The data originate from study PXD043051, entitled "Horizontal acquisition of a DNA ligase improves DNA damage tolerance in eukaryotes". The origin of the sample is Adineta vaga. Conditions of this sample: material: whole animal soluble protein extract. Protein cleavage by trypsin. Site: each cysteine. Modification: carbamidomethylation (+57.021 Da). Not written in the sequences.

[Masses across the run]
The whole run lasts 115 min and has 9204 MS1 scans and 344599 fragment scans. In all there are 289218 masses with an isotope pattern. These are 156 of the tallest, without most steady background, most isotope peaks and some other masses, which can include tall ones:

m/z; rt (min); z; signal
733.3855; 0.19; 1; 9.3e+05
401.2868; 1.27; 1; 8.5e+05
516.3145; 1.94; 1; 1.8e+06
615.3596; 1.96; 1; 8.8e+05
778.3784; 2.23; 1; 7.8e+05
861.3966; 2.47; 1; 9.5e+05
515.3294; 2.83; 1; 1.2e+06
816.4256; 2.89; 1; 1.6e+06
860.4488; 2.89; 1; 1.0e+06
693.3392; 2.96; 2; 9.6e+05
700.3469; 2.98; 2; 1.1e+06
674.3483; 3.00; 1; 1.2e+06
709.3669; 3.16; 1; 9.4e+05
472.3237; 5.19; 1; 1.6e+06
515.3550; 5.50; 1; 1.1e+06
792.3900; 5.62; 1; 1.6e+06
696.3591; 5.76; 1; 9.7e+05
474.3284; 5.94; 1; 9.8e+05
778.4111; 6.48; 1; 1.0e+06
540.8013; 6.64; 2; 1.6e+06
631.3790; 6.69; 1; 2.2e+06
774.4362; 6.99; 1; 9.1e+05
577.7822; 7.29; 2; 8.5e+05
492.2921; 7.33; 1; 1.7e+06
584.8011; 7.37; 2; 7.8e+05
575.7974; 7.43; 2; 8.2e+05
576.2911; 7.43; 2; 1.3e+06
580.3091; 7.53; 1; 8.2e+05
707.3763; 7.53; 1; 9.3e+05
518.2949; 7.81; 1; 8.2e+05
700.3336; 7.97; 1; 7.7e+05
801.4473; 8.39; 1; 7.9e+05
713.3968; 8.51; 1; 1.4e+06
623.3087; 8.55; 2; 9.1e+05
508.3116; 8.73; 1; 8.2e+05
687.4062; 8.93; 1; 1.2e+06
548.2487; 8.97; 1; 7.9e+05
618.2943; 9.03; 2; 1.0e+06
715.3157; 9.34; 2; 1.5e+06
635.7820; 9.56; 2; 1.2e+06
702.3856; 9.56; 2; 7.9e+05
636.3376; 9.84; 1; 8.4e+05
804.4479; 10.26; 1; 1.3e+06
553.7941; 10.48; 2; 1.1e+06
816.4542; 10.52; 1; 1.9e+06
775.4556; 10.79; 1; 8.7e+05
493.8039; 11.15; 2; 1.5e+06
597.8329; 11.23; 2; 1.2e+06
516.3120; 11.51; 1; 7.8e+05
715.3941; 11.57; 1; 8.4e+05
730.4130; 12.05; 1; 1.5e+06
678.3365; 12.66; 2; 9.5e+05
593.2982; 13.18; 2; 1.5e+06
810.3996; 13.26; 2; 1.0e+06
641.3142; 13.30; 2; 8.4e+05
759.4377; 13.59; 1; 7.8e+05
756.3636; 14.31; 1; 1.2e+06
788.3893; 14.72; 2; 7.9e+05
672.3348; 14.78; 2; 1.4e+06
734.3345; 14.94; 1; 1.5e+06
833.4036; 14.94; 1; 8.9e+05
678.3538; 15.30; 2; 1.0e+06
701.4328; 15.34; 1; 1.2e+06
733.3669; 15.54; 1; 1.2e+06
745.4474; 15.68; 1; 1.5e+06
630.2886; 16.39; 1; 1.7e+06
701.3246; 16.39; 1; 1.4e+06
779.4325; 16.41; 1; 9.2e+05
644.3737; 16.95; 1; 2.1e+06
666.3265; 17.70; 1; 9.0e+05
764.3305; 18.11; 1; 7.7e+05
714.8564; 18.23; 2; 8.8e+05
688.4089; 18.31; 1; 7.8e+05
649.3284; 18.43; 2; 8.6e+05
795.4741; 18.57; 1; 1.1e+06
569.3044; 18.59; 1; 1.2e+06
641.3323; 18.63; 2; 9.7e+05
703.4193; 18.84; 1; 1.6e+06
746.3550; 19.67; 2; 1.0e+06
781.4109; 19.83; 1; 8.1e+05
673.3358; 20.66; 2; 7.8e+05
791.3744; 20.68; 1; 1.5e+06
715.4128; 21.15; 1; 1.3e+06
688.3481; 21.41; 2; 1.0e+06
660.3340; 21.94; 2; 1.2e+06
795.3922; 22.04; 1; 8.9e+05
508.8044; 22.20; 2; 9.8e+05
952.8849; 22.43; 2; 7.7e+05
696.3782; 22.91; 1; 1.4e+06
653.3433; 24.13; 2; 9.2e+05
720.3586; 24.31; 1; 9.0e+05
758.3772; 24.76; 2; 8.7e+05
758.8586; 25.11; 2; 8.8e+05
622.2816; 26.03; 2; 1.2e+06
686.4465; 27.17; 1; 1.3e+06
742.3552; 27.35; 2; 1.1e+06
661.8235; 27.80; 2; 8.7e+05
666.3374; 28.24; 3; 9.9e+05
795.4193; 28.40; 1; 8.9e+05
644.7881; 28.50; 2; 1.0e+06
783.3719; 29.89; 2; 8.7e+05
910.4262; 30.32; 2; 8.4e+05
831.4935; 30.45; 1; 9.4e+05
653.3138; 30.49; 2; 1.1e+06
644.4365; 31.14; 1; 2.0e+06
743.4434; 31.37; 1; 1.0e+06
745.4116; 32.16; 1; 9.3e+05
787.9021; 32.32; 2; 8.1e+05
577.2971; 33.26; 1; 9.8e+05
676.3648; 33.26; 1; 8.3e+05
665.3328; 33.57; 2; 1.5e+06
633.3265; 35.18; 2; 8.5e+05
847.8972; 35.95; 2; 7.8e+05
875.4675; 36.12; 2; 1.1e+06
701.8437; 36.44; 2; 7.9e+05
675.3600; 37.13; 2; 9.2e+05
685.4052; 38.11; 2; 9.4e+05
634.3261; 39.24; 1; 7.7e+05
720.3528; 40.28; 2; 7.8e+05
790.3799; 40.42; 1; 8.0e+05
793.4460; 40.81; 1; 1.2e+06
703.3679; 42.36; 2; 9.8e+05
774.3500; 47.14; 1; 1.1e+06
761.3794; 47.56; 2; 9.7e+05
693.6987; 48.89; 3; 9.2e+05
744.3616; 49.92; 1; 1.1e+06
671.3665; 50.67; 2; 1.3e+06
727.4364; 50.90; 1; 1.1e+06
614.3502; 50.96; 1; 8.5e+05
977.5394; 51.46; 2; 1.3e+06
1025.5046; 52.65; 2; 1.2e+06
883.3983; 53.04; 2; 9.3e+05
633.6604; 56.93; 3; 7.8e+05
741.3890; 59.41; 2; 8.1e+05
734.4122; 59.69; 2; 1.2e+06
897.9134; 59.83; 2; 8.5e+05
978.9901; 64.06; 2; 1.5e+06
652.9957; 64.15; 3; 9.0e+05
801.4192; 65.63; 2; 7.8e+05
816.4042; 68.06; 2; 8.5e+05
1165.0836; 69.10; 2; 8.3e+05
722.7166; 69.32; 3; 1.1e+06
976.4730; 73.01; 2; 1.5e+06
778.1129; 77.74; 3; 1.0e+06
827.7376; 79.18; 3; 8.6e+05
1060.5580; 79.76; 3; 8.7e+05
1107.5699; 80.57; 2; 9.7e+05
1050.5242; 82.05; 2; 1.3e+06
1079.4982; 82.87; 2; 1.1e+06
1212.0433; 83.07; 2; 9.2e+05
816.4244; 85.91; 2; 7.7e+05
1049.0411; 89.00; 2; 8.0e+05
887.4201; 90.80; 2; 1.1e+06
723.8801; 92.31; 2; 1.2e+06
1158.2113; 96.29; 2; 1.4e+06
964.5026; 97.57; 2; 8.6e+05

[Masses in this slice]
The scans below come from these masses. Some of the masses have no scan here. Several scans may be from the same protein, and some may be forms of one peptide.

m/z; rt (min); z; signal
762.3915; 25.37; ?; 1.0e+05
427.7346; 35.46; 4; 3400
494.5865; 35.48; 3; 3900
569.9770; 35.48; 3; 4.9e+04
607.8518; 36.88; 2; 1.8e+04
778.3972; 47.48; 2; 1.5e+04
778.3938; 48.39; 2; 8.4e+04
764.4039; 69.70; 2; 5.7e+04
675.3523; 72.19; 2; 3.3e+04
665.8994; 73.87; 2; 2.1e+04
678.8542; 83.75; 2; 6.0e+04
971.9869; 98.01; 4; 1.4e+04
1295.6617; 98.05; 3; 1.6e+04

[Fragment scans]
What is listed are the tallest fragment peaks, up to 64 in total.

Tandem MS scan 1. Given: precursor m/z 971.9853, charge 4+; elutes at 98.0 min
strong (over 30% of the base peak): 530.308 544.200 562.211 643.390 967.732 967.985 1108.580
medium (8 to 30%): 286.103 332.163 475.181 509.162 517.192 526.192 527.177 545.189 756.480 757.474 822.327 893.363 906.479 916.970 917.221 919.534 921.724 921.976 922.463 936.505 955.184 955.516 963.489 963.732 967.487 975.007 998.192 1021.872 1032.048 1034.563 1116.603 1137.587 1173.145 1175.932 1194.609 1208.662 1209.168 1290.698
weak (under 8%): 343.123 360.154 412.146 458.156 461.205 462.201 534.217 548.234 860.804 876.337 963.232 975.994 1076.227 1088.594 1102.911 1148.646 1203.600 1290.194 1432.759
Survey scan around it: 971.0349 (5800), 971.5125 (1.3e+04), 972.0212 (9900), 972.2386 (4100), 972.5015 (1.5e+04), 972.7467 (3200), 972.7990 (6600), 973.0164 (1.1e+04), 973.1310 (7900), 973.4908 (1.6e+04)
Assignment: DSTGNSPYAEGGGLYALGLIHANHGGDIIDYLINQLR (99%)
Protein: 26S proteasome non-ATPase regulatory subunit 1/RPN2 N-terminal domain-containing protein (XAT740_LOCUS44515, A0A815YJ93, Adineta ricciae)
Fragment annotation: 286.103 -> b3-H2O; 332.163 -> int. PYA; 343.123 -> b4-H2O; 360.154 -> int. STGN; 458.156 -> b5-NH3; 461.205 -> int. PYAE; 462.201 -> int. NSPY; 475.181 -> b5; 530.308 -> y4; 534.217 -> a6; 544.200 -> b6-H2O; 545.189 -> b6-NH3; 562.211 -> b6; 643.390 -> y5; 756.480 -> y6; 822.327 -> b8; 876.337 -> b9-NH3; 893.363 -> b9; 906.479 -> y16++; 919.534 -> y7; 955.184 -> y27+++; 955.516 -> y27+++ M+1; 967.487 -> p-H2O++++; 967.732 -> p-NH3++++; 967.985 -> p-NH3++++ M+1; 975.007 -> y17++; 998.192 -> y28+++; 1021.872 -> y29+++; 1034.563 -> y8; 1076.227 -> y30+++; 1108.580 -> y31+++; 1116.603 -> y20++; 1137.587 -> y32+++; 1173.145 -> y21++; 1194.609 -> y34+++; 1208.662 -> y22++; 1209.168 -> y22++ M+1; 1290.194 -> y23++; 1290.698 -> y23++ M+1

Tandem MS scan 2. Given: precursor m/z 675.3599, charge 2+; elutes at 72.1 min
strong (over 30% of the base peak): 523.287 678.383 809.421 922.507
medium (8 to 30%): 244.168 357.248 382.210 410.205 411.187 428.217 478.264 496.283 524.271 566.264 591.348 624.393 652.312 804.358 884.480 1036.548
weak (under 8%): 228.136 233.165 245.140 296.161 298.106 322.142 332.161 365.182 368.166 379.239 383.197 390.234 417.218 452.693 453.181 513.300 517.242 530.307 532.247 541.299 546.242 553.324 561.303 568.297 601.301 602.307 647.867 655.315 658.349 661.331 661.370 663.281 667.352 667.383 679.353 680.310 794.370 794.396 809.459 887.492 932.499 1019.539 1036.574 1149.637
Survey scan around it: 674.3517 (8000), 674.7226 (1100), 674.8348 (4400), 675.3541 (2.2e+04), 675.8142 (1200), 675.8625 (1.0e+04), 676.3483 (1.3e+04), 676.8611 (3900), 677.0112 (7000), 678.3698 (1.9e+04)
Assignment: EALNLMSAYLPK (99%)
Protein: 26S proteasome non-ATPase regulatory subunit 1/RPN2 N-terminal domain-containing protein (XAT740_LOCUS44515, A0A815YJ93, Adineta ricciae)
Fragment annotation: 228.136 -> int. LN; 244.168 -> y2; 296.161 -> b3-H2O; 322.142 -> int. SAY; 332.161 -> int. LMS; 357.248 -> y3; 410.205 -> b4-H2O; 411.187 -> b4-NH3; 428.217 -> b4; 453.181 -> int. MSAY; 513.300 -> a5; 523.287 -> b5-H2O; 524.271 -> b5-NH3; 541.299 -> b5; 591.348 -> y5; 655.315 -> b6-NH3; 678.383 -> y6; 809.421 -> y7; 922.507 -> y8; 1019.539 -> y9-NH3; 1036.548 -> y9; 1149.637 -> y10

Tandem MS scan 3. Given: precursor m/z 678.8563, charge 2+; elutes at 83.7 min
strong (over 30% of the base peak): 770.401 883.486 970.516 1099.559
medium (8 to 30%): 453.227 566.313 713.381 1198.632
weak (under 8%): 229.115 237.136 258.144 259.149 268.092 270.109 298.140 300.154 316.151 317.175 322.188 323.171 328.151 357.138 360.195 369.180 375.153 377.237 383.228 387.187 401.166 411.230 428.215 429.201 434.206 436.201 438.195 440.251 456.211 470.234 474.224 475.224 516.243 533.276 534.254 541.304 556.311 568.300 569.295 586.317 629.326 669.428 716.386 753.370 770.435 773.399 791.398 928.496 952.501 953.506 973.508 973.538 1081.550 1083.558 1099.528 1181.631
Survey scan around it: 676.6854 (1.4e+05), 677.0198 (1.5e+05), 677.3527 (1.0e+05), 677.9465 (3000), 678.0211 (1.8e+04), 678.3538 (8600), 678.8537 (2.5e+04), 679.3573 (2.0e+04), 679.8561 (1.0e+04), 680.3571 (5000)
Assignment: SAVESLGFLMFR (99%)
Protein: 26S proteasome non-ATPase regulatory subunit 1/RPN2 N-terminal domain-containing protein (XAT740_LOCUS44515, A0A815YJ93, Adineta ricciae)
Fragment annotation: 258.144 -> b3; 298.140 -> int. VES-H2O; 300.154 -> int. AVE; 316.151 -> int. VES; 322.188 -> y2; 369.180 -> b4-H2O; 387.187 -> b4; 436.201 -> y3-NH3; 453.227 -> y3; 456.211 -> b5-H2O; 474.224 -> b5; 566.313 -> y4; 569.295 -> b6-H2O; 713.381 -> y5; 753.370 -> y6-NH3; 770.401 -> y6; 791.398 -> b8; 883.486 -> y7; 952.501 -> y8-H2O; 970.516 -> y8; 1081.550 -> y9-H2O; 1099.559 -> y9; 1198.632 -> y10

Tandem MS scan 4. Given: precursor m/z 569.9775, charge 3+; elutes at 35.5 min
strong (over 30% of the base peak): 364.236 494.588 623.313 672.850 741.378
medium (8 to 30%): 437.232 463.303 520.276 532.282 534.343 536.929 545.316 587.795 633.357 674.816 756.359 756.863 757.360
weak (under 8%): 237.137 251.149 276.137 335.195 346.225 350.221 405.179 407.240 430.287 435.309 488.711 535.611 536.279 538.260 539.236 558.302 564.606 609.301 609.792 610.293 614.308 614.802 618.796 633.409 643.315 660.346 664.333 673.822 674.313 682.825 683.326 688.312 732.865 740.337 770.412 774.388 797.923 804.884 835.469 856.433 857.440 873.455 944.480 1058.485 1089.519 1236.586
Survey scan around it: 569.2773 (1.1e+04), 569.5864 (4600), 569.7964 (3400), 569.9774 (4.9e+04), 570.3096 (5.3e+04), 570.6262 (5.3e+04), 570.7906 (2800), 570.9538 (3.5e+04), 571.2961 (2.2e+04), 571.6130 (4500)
Assignment: LLHVAVSDVNDDVRR (99%)
Protein: 26S proteasome non-ATPase regulatory subunit 1/RPN2 N-terminal domain-containing protein (XAT740_LOCUS44515, A0A815YJ93, Adineta ricciae)
Fragment annotation: 237.137 -> int. HV; 251.149 -> int. LH; 346.225 -> b3-H2O; 350.221 -> int. LHV; 364.236 -> b3; 407.240 -> int. HVAV; 430.287 -> y3; 435.309 -> a4; 437.232 -> y7++; 463.303 -> b4; 494.588 -> y13+++; 532.282 -> y14+++; 534.343 -> b5; 538.260 -> y9++; 545.316 -> y4; 587.795 -> y10++; 614.308 -> y11-H2O++; 614.802 -> y11-NH3++; 623.313 -> y11++; 633.409 -> b6; 643.315 -> y5-NH3; 660.346 -> y5; 664.333 -> y12-NH3++; 672.850 -> y12++; 732.865 -> y13-NH3++; 741.378 -> y13++; 757.360 -> y6-NH3; 774.388 -> y6; 797.923 -> y14++; 835.469 -> b8; 856.433 -> y7-NH3; 873.455 -> y7; 1058.485 -> y9-NH3

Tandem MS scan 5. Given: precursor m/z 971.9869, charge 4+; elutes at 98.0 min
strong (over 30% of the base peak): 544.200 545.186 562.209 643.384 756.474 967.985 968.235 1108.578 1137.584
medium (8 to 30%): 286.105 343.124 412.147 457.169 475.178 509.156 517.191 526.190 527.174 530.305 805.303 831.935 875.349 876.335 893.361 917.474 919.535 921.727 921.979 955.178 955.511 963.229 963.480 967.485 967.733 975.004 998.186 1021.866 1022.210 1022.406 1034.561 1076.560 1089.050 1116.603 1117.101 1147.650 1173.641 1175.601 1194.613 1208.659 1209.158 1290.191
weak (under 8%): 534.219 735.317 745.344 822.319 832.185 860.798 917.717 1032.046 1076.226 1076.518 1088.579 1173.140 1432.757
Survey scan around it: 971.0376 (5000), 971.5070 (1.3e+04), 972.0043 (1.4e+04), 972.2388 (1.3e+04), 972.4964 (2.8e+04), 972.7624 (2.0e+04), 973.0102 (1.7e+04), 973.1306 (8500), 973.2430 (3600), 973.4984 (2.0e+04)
Same precursor as scan 1 and at about the same time. Recurring here: that scan's y23++, y27+++, y28+++, y29+++, y30+++, y31+++, y32+++ and y34+++.
Assignment: DSTGNSPYAEGGGLYALGLIHANHGGDIIDYLINQLR (99%)
Protein: 26S proteasome non-ATPase regulatory subunit 1/RPN2 N-terminal domain-containing protein (XAT740_LOCUS44515, A0A815YJ93, Adineta ricciae)
Fragment annotation: 286.105 -> b3-H2O; 343.124 -> b4-H2O; 457.169 -> b5-H2O; 475.178 -> b5; 530.305 -> y4; 534.219 -> a6; 544.200 -> b6-H2O; 545.186 -> b6-NH3; 562.209 -> b6; 643.384 -> y5; 756.474 -> y6; 805.303 -> b8-NH3; 822.319 -> b8; 875.349 -> b9-H2O; 876.335 -> b9-NH3; 893.361 -> b9; 919.535 -> y7; 955.178 -> y27+++; 955.511 -> y27+++ M+1; 967.485 -> p-H2O++++; 967.733 -> p-NH3++++; 967.985 -> p-NH3++++ M+1; 968.235 -> p-NH3++++ M+2; 975.004 -> y17++; 998.186 -> y28+++; 1021.866 -> y29+++; 1022.210 -> y29+++ M+1; 1022.406 -> b10; 1034.561 -> y8; 1076.226 -> y30+++; 1076.560 -> y30+++ M+1; 1108.578 -> y31+++; 1116.603 -> y20++; 1117.101 -> y20++ M+1; 1137.584 -> y32+++; 1147.650 -> y9; 1173.140 -> y21++; 1173.641 -> y21++ M+1; 1175.601 -> y33+++; 1194.613 -> y34+++; 1208.659 -> y22++; 1209.158 -> y22++ M+1; 1290.191 -> y23++

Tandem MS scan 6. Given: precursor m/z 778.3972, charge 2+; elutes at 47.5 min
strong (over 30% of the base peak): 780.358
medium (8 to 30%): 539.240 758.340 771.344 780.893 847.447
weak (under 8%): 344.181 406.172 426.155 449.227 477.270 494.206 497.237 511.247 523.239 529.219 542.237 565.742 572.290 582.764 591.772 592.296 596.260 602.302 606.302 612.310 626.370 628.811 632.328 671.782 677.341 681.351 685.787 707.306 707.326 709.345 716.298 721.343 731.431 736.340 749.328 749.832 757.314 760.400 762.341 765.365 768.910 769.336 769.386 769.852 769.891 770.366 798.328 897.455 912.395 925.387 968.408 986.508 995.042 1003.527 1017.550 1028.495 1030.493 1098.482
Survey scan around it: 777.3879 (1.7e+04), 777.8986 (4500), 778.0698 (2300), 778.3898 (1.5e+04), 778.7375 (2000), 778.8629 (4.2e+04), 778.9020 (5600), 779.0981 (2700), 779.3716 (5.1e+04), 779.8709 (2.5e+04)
Assignment: HGACLGLGLAAMGTAR (90%)
Protein: 26S proteasome non-ATPase regulatory subunit 1/RPN2 N-terminal domain-containing protein (XAT740_LOCUS44515, A0A815YJ93, Adineta ricciae)
Fragment annotation: 426.155 -> b4; 511.247 -> a5; 539.240 -> b5; 596.260 -> b6; 606.302 -> y6; 677.341 -> y7; 681.351 -> y14++; 709.345 -> b7; 769.386 -> p-H2O++; 769.891 -> p-H2O++ M+1; 847.447 -> y9; 1017.550 -> y11

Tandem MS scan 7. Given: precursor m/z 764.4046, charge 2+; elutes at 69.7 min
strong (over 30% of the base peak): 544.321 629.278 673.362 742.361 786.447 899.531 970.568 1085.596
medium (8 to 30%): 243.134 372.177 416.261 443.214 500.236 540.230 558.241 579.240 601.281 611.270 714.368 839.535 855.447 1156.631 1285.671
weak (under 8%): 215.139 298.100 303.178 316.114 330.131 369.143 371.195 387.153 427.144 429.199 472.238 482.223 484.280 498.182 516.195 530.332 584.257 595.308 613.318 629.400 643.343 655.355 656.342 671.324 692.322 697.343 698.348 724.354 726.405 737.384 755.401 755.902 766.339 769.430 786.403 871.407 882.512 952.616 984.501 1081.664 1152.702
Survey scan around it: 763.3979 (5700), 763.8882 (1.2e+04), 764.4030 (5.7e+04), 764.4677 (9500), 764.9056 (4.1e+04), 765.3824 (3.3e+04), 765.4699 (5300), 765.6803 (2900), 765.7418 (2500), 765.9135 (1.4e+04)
Assignment: LEEADALIEQLQR (99%)
Protein: 26S proteasome non-ATPase regulatory subunit 1/RPN2 N-terminal domain-containing protein (XAT740_LOCUS44515, A0A815YJ93, Adineta ricciae)
Fragment annotation: 215.139 -> a2; 243.134 -> b2; 303.178 -> y2; 316.114 -> int. EAD; 330.131 -> int. EEA; 371.195 -> int. IEQ; 372.177 -> b3; 387.153 -> int. EADA; 416.261 -> y3; 443.214 -> b4; 484.280 -> int. LIEQ; 540.230 -> b5-H2O; 544.321 -> y4; 558.241 -> b5; 601.281 -> a6; 611.270 -> b6-H2O; 629.278 -> b6; 643.343 -> y11++; 655.355 -> y5-H2O; 656.342 -> y5-NH3; 673.362 -> y5; 714.368 -> a7; 724.354 -> b7-H2O; 742.361 -> b7; 755.401 -> p-H2O++; 755.902 -> p-H2O++ M+1; 786.447 -> y6; 855.447 -> b8; 882.512 -> y7-NH3; 899.531 -> y7; 970.568 -> y8; 1085.596 -> y9; 1156.631 -> y10; 1285.671 -> y11

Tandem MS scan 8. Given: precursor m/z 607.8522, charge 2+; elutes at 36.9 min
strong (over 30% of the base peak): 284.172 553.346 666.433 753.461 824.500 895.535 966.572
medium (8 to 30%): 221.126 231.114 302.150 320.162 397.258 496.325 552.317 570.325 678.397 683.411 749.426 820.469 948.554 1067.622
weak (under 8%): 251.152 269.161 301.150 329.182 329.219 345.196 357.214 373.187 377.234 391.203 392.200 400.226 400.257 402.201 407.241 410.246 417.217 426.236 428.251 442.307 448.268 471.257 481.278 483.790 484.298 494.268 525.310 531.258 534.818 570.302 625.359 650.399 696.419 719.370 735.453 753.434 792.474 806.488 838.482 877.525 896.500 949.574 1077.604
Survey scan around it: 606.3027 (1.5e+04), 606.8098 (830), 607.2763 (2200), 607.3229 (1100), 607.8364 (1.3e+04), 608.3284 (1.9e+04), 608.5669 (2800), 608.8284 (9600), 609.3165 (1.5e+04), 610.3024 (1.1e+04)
Assignment: FTAAASLGVIHK (99%)
Protein: 26S proteasome non-ATPase regulatory subunit 1/RPN2 N-terminal domain-containing protein (XAT740_LOCUS44515, A0A815YJ93, Adineta ricciae)
Fragment annotation: 221.126 -> a2; 231.114 -> b2-H2O; 251.152 -> int. IH; 284.172 -> y2; 301.150 -> int. AAAS; 302.150 -> b3-H2O; 320.162 -> b3; 329.182 -> int. ASLG; 357.214 -> int. SLGV; 373.187 -> b4-H2O; 377.234 -> y7++; 391.203 -> b4; 397.258 -> y3; 407.241 -> int. GVIH; 448.268 -> y9++; 483.790 -> y10++; 496.325 -> y4; 525.310 -> y11-H2O++; 531.258 -> b6-H2O; 553.346 -> y5; 666.433 -> y6; 719.370 -> b8; 735.453 -> y7-H2O; 753.461 -> y7; 806.488 -> y8-H2O; 824.500 -> y8; 877.525 -> y9-H2O; 895.535 -> y9; 948.554 -> y10-H2O; 966.572 -> y10; 1067.622 -> y11

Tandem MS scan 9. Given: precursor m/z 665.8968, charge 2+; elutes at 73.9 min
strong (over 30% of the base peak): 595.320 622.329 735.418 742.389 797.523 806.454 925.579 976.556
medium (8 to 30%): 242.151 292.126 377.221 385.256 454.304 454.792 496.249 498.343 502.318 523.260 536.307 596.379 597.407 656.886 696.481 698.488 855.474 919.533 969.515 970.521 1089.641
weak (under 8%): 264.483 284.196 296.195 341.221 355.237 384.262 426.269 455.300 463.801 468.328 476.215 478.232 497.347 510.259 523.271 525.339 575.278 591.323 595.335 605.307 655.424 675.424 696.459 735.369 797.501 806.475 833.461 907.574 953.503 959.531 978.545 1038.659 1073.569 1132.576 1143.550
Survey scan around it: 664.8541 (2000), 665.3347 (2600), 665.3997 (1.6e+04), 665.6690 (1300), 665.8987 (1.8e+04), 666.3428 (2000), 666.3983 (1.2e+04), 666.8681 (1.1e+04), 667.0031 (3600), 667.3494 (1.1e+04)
Assignment: GLAIGIALVQYGR (99%)
Protein: 26S proteasome non-ATPase regulatory subunit 1/RPN2 N-terminal domain-containing protein (XAT740_LOCUS44515, A0A815YJ93, Adineta ricciae)
Fragment annotation: 242.151 -> b3; 284.196 -> int. IGI; 341.221 -> int. LVQ; 355.237 -> b4; 497.347 -> a6; 523.260 -> y4; 525.339 -> b6; 596.379 -> b7; 605.307 -> y5-NH3; 622.329 -> y5; 656.886 -> p-H2O++; 735.418 -> y6; 806.454 -> y7; 919.533 -> y8; 959.531 -> y9-NH3; 976.556 -> y9; 1089.641 -> y10
Probably mixed in: SGFIQTVVLLPR/2 at m/z 665.40, with 385.256 -> y3; 498.343 -> y4; 597.407 -> y5; 696.481 -> y6; 797.523 -> y7; 925.579 -> y8

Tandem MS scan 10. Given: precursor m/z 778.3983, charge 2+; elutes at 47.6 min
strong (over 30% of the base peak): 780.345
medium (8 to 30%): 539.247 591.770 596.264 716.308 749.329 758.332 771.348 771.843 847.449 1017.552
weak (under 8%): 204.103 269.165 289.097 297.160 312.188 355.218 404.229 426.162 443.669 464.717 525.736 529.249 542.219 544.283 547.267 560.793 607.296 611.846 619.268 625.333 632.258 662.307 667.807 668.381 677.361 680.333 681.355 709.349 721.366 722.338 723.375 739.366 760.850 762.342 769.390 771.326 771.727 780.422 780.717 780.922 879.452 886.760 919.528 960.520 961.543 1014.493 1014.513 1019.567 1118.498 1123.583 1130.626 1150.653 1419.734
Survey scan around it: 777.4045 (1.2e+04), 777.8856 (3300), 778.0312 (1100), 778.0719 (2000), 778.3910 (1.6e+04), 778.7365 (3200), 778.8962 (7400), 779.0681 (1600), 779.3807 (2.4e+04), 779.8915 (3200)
The same precursor as scan 6 and at about the same time. The peaks in common include that scan's b4, b5, b6, b7, y9, y11 and y14++.
Assignment: HGACLGLGLAAMGTAR (90%)
Protein: 26S proteasome non-ATPase regulatory subunit 1/RPN2 N-terminal domain-containing protein (XAT740_LOCUS44515, A0A815YJ93, Adineta ricciae)
Fragment annotation: 289.097 -> int. GAC; 404.229 -> y4; 426.162 -> b4; 539.247 -> b5; 596.264 -> b6; 681.355 -> y14++; 709.349 -> b7; 769.390 -> p-H2O++; 847.449 -> y9; 879.452 -> b9; 960.520 -> y10; 1017.552 -> y11; 1130.626 -> y12

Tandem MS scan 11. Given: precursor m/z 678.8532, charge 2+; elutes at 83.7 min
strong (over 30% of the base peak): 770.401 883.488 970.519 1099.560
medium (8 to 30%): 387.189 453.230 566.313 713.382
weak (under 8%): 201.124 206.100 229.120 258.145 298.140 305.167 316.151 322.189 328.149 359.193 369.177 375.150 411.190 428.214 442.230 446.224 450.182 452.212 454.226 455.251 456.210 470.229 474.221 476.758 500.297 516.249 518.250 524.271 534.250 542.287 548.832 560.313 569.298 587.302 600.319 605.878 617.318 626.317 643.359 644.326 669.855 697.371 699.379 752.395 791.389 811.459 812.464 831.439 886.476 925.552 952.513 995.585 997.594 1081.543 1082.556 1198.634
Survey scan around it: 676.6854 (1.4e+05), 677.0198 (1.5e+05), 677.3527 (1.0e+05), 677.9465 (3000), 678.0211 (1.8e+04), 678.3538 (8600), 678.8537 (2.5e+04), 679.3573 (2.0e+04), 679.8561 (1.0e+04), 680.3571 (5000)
The same precursor as scan 3 and at about the same time. Recurring here: that scan's y3, y4, y5, y6, y7, y8, y9 and y10.
Assignment: SAVESLGFLMFR (99%)
Protein: 26S proteasome non-ATPase regulatory subunit 1/RPN2 N-terminal domain-containing protein (XAT740_LOCUS44515, A0A815YJ93, Adineta ricciae)
Fragment annotation: 201.124 -> int. SL; 229.120 -> int. VE; 258.145 -> b3; 298.140 -> int. VES-H2O; 305.167 -> y2-NH3; 316.151 -> int. VES; 322.189 -> y2; 359.193 -> a4; 369.177 -> b4-H2O; 387.189 -> b4; 446.224 -> a5; 453.230 -> y3; 456.210 -> b5-H2O; 474.221 -> b5; 476.758 -> y8-H2O++; 566.313 -> y4; 569.298 -> b6-H2O; 587.302 -> b6; 626.317 -> b7-H2O; 644.326 -> b7; 669.855 -> p-H2O++; 713.382 -> y5; 770.401 -> y6; 791.389 -> b8; 883.488 -> y7; 886.476 -> b9-H2O; 952.513 -> y8-H2O; 970.519 -> y8; 1081.543 -> y9-H2O; 1099.560 -> y9; 1198.634 -> y10

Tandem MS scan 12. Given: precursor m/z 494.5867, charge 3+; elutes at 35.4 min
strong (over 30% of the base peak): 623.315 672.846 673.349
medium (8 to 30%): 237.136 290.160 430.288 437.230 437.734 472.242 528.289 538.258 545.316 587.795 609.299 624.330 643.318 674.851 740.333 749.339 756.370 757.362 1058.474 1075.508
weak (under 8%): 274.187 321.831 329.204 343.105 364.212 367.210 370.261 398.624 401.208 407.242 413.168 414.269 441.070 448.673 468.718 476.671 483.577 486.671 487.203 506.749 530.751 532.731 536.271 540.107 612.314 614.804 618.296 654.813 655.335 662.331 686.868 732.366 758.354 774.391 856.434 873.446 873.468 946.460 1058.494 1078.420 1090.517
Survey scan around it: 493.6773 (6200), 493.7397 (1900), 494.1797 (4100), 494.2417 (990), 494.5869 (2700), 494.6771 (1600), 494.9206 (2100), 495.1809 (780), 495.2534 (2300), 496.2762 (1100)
Against scan 4, the neutral mass is about 226.17 Da lighter. The two peak together, so the shorter may have broken off the longer in the ion source. Shared peaks include that scan's y4, y6, y7, y7++, y9++, y10++, y11++ and y12++. Moved by the same mass: scan 4's b4 to 237.136 (b2 here), b6 to 407.242 (b4 here), b8 to 609.299 (b6 here).
Assignment: HVAVSDVNDDVRR (99%)
Protein: 26S proteasome non-ATPase regulatory subunit 1/RPN2 N-terminal domain-containing protein (XAT740_LOCUS44515, A0A815YJ93, Adineta ricciae)
Fragment annotation: 237.136 -> b2; 290.160 -> b3-H2O; 407.242 -> b4; 430.288 -> y3; 437.230 -> y7++; 437.734 -> y7++ M+1; 528.289 -> y4-NH3; 538.258 -> y9++; 545.316 -> y4; 587.795 -> y10++; 609.299 -> b6; 614.804 -> y11-NH3++; 623.315 -> y11++; 643.318 -> y5-NH3; 672.846 -> y12++; 673.349 -> y12++ M+1; 756.370 -> y6-H2O; 757.362 -> y6-NH3; 774.391 -> y6; 856.434 -> y7-NH3; 873.446 -> y7; 1058.494 -> y9-NH3; 1075.508 -> y9

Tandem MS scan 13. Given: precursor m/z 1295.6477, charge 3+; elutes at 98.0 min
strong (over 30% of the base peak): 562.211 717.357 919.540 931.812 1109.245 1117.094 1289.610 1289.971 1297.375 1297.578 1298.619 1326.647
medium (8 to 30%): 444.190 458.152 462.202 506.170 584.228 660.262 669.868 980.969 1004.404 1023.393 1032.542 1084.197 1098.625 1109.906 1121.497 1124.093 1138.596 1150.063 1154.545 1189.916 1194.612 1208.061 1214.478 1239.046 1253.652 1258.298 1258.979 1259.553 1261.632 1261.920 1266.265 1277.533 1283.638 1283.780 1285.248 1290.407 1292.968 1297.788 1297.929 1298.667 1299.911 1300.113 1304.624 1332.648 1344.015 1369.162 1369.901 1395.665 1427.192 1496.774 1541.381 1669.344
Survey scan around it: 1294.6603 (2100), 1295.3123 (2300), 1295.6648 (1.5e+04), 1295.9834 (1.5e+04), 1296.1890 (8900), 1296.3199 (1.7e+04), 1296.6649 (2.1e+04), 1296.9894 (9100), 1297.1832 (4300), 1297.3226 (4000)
The same neutral mass as scan 5, at another charge and at about the same time. Recurring here: that scan's b6, y7 and y34+++.
Assignment: DSTGNSPYAEGGGLYALGLIHANHGGDIIDYLINQLR (60%)
Protein: 26S proteasome non-ATPase regulatory subunit 1/RPN2 N-terminal domain-containing protein (XAT740_LOCUS44515, A0A815YJ93, Adineta ricciae), if the peptide is right
Fragment annotation: 458.152 -> b5-NH3; 562.211 -> b6; 919.540 -> y7; 1004.404 -> b10-H2O; 1194.612 -> y34+++; 1289.971 -> p-NH3+++; 1496.774 -> y28++

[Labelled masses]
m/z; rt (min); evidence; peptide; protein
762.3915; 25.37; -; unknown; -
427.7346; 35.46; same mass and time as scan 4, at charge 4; LLHVAVSDVNDDVRR; 26S proteasome non-ATPase regulatory subunit 1/RPN2 N-terminal domain-containing protein (A0A815YJ93)
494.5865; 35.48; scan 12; HVAVSDVNDDVRR; 26S proteasome non-ATPase regulatory subunit 1/RPN2 N-terminal domain-containing protein (A0A815YJ93)
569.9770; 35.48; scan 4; LLHVAVSDVNDDVRR; 26S proteasome non-ATPase regulatory subunit 1/RPN2 N-terminal domain-containing protein (A0A815YJ93)
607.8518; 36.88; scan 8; FTAAASLGVIHK; 26S proteasome non-ATPase regulatory subunit 1/RPN2 N-terminal domain-containing protein (A0A815YJ93)
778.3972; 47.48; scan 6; HGACLGLGLAAMGTAR; 26S proteasome non-ATPase regulatory subunit 1/RPN2 N-terminal domain-containing protein (A0A815YJ93)
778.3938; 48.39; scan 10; HGACLGLGLAAMGTAR; 26S proteasome non-ATPase regulatory subunit 1/RPN2 N-terminal domain-containing protein (A0A815YJ93)
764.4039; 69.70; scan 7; LEEADALIEQLQR; 26S proteasome non-ATPase regulatory subunit 1/RPN2 N-terminal domain-containing protein (A0A815YJ93)
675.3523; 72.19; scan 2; EALNLMSAYLPK; 26S proteasome non-ATPase regulatory subunit 1/RPN2 N-terminal domain-containing protein (A0A815YJ93)
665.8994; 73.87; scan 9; GLAIGIALVQYGR; 26S proteasome non-ATPase regulatory subunit 1/RPN2 N-terminal domain-containing protein (A0A815YJ93)
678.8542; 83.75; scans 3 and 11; SAVESLGFLMFR; 26S proteasome non-ATPase regulatory subunit 1/RPN2 N-terminal domain-containing protein (A0A815YJ93)
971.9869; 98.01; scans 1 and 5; DSTGNSPYAEGGGLYALGLIHANHGGDIIDYLINQLR; 26S proteasome non-ATPase regulatory subunit 1/RPN2 N-terminal domain-containing protein (A0A815YJ93)
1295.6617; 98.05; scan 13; DSTGNSPYAEGGGLYALGLIHANHGGDIIDYLINQLR (uncertain); 26S proteasome non-ATPase regulatory subunit 1/RPN2 N-terminal domain-containing protein (A0A815YJ93), if the peptide is right

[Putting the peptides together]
- Scans 1, 2, 3, 4, 5, 6, 7, 8, 9, 10, 11 and 12: 9 peptides of 26S proteasome non-ATPase regulatory subunit 1/RPN2 N-terminal domain-containing protein (XAT740_LOCUS44515, A0A815YJ93, Adineta ricciae). These scans cover residues 426-437, 442-490, 501-516, 573-598 and 628-654 of its 654 residues. Scan 13 may belong here too.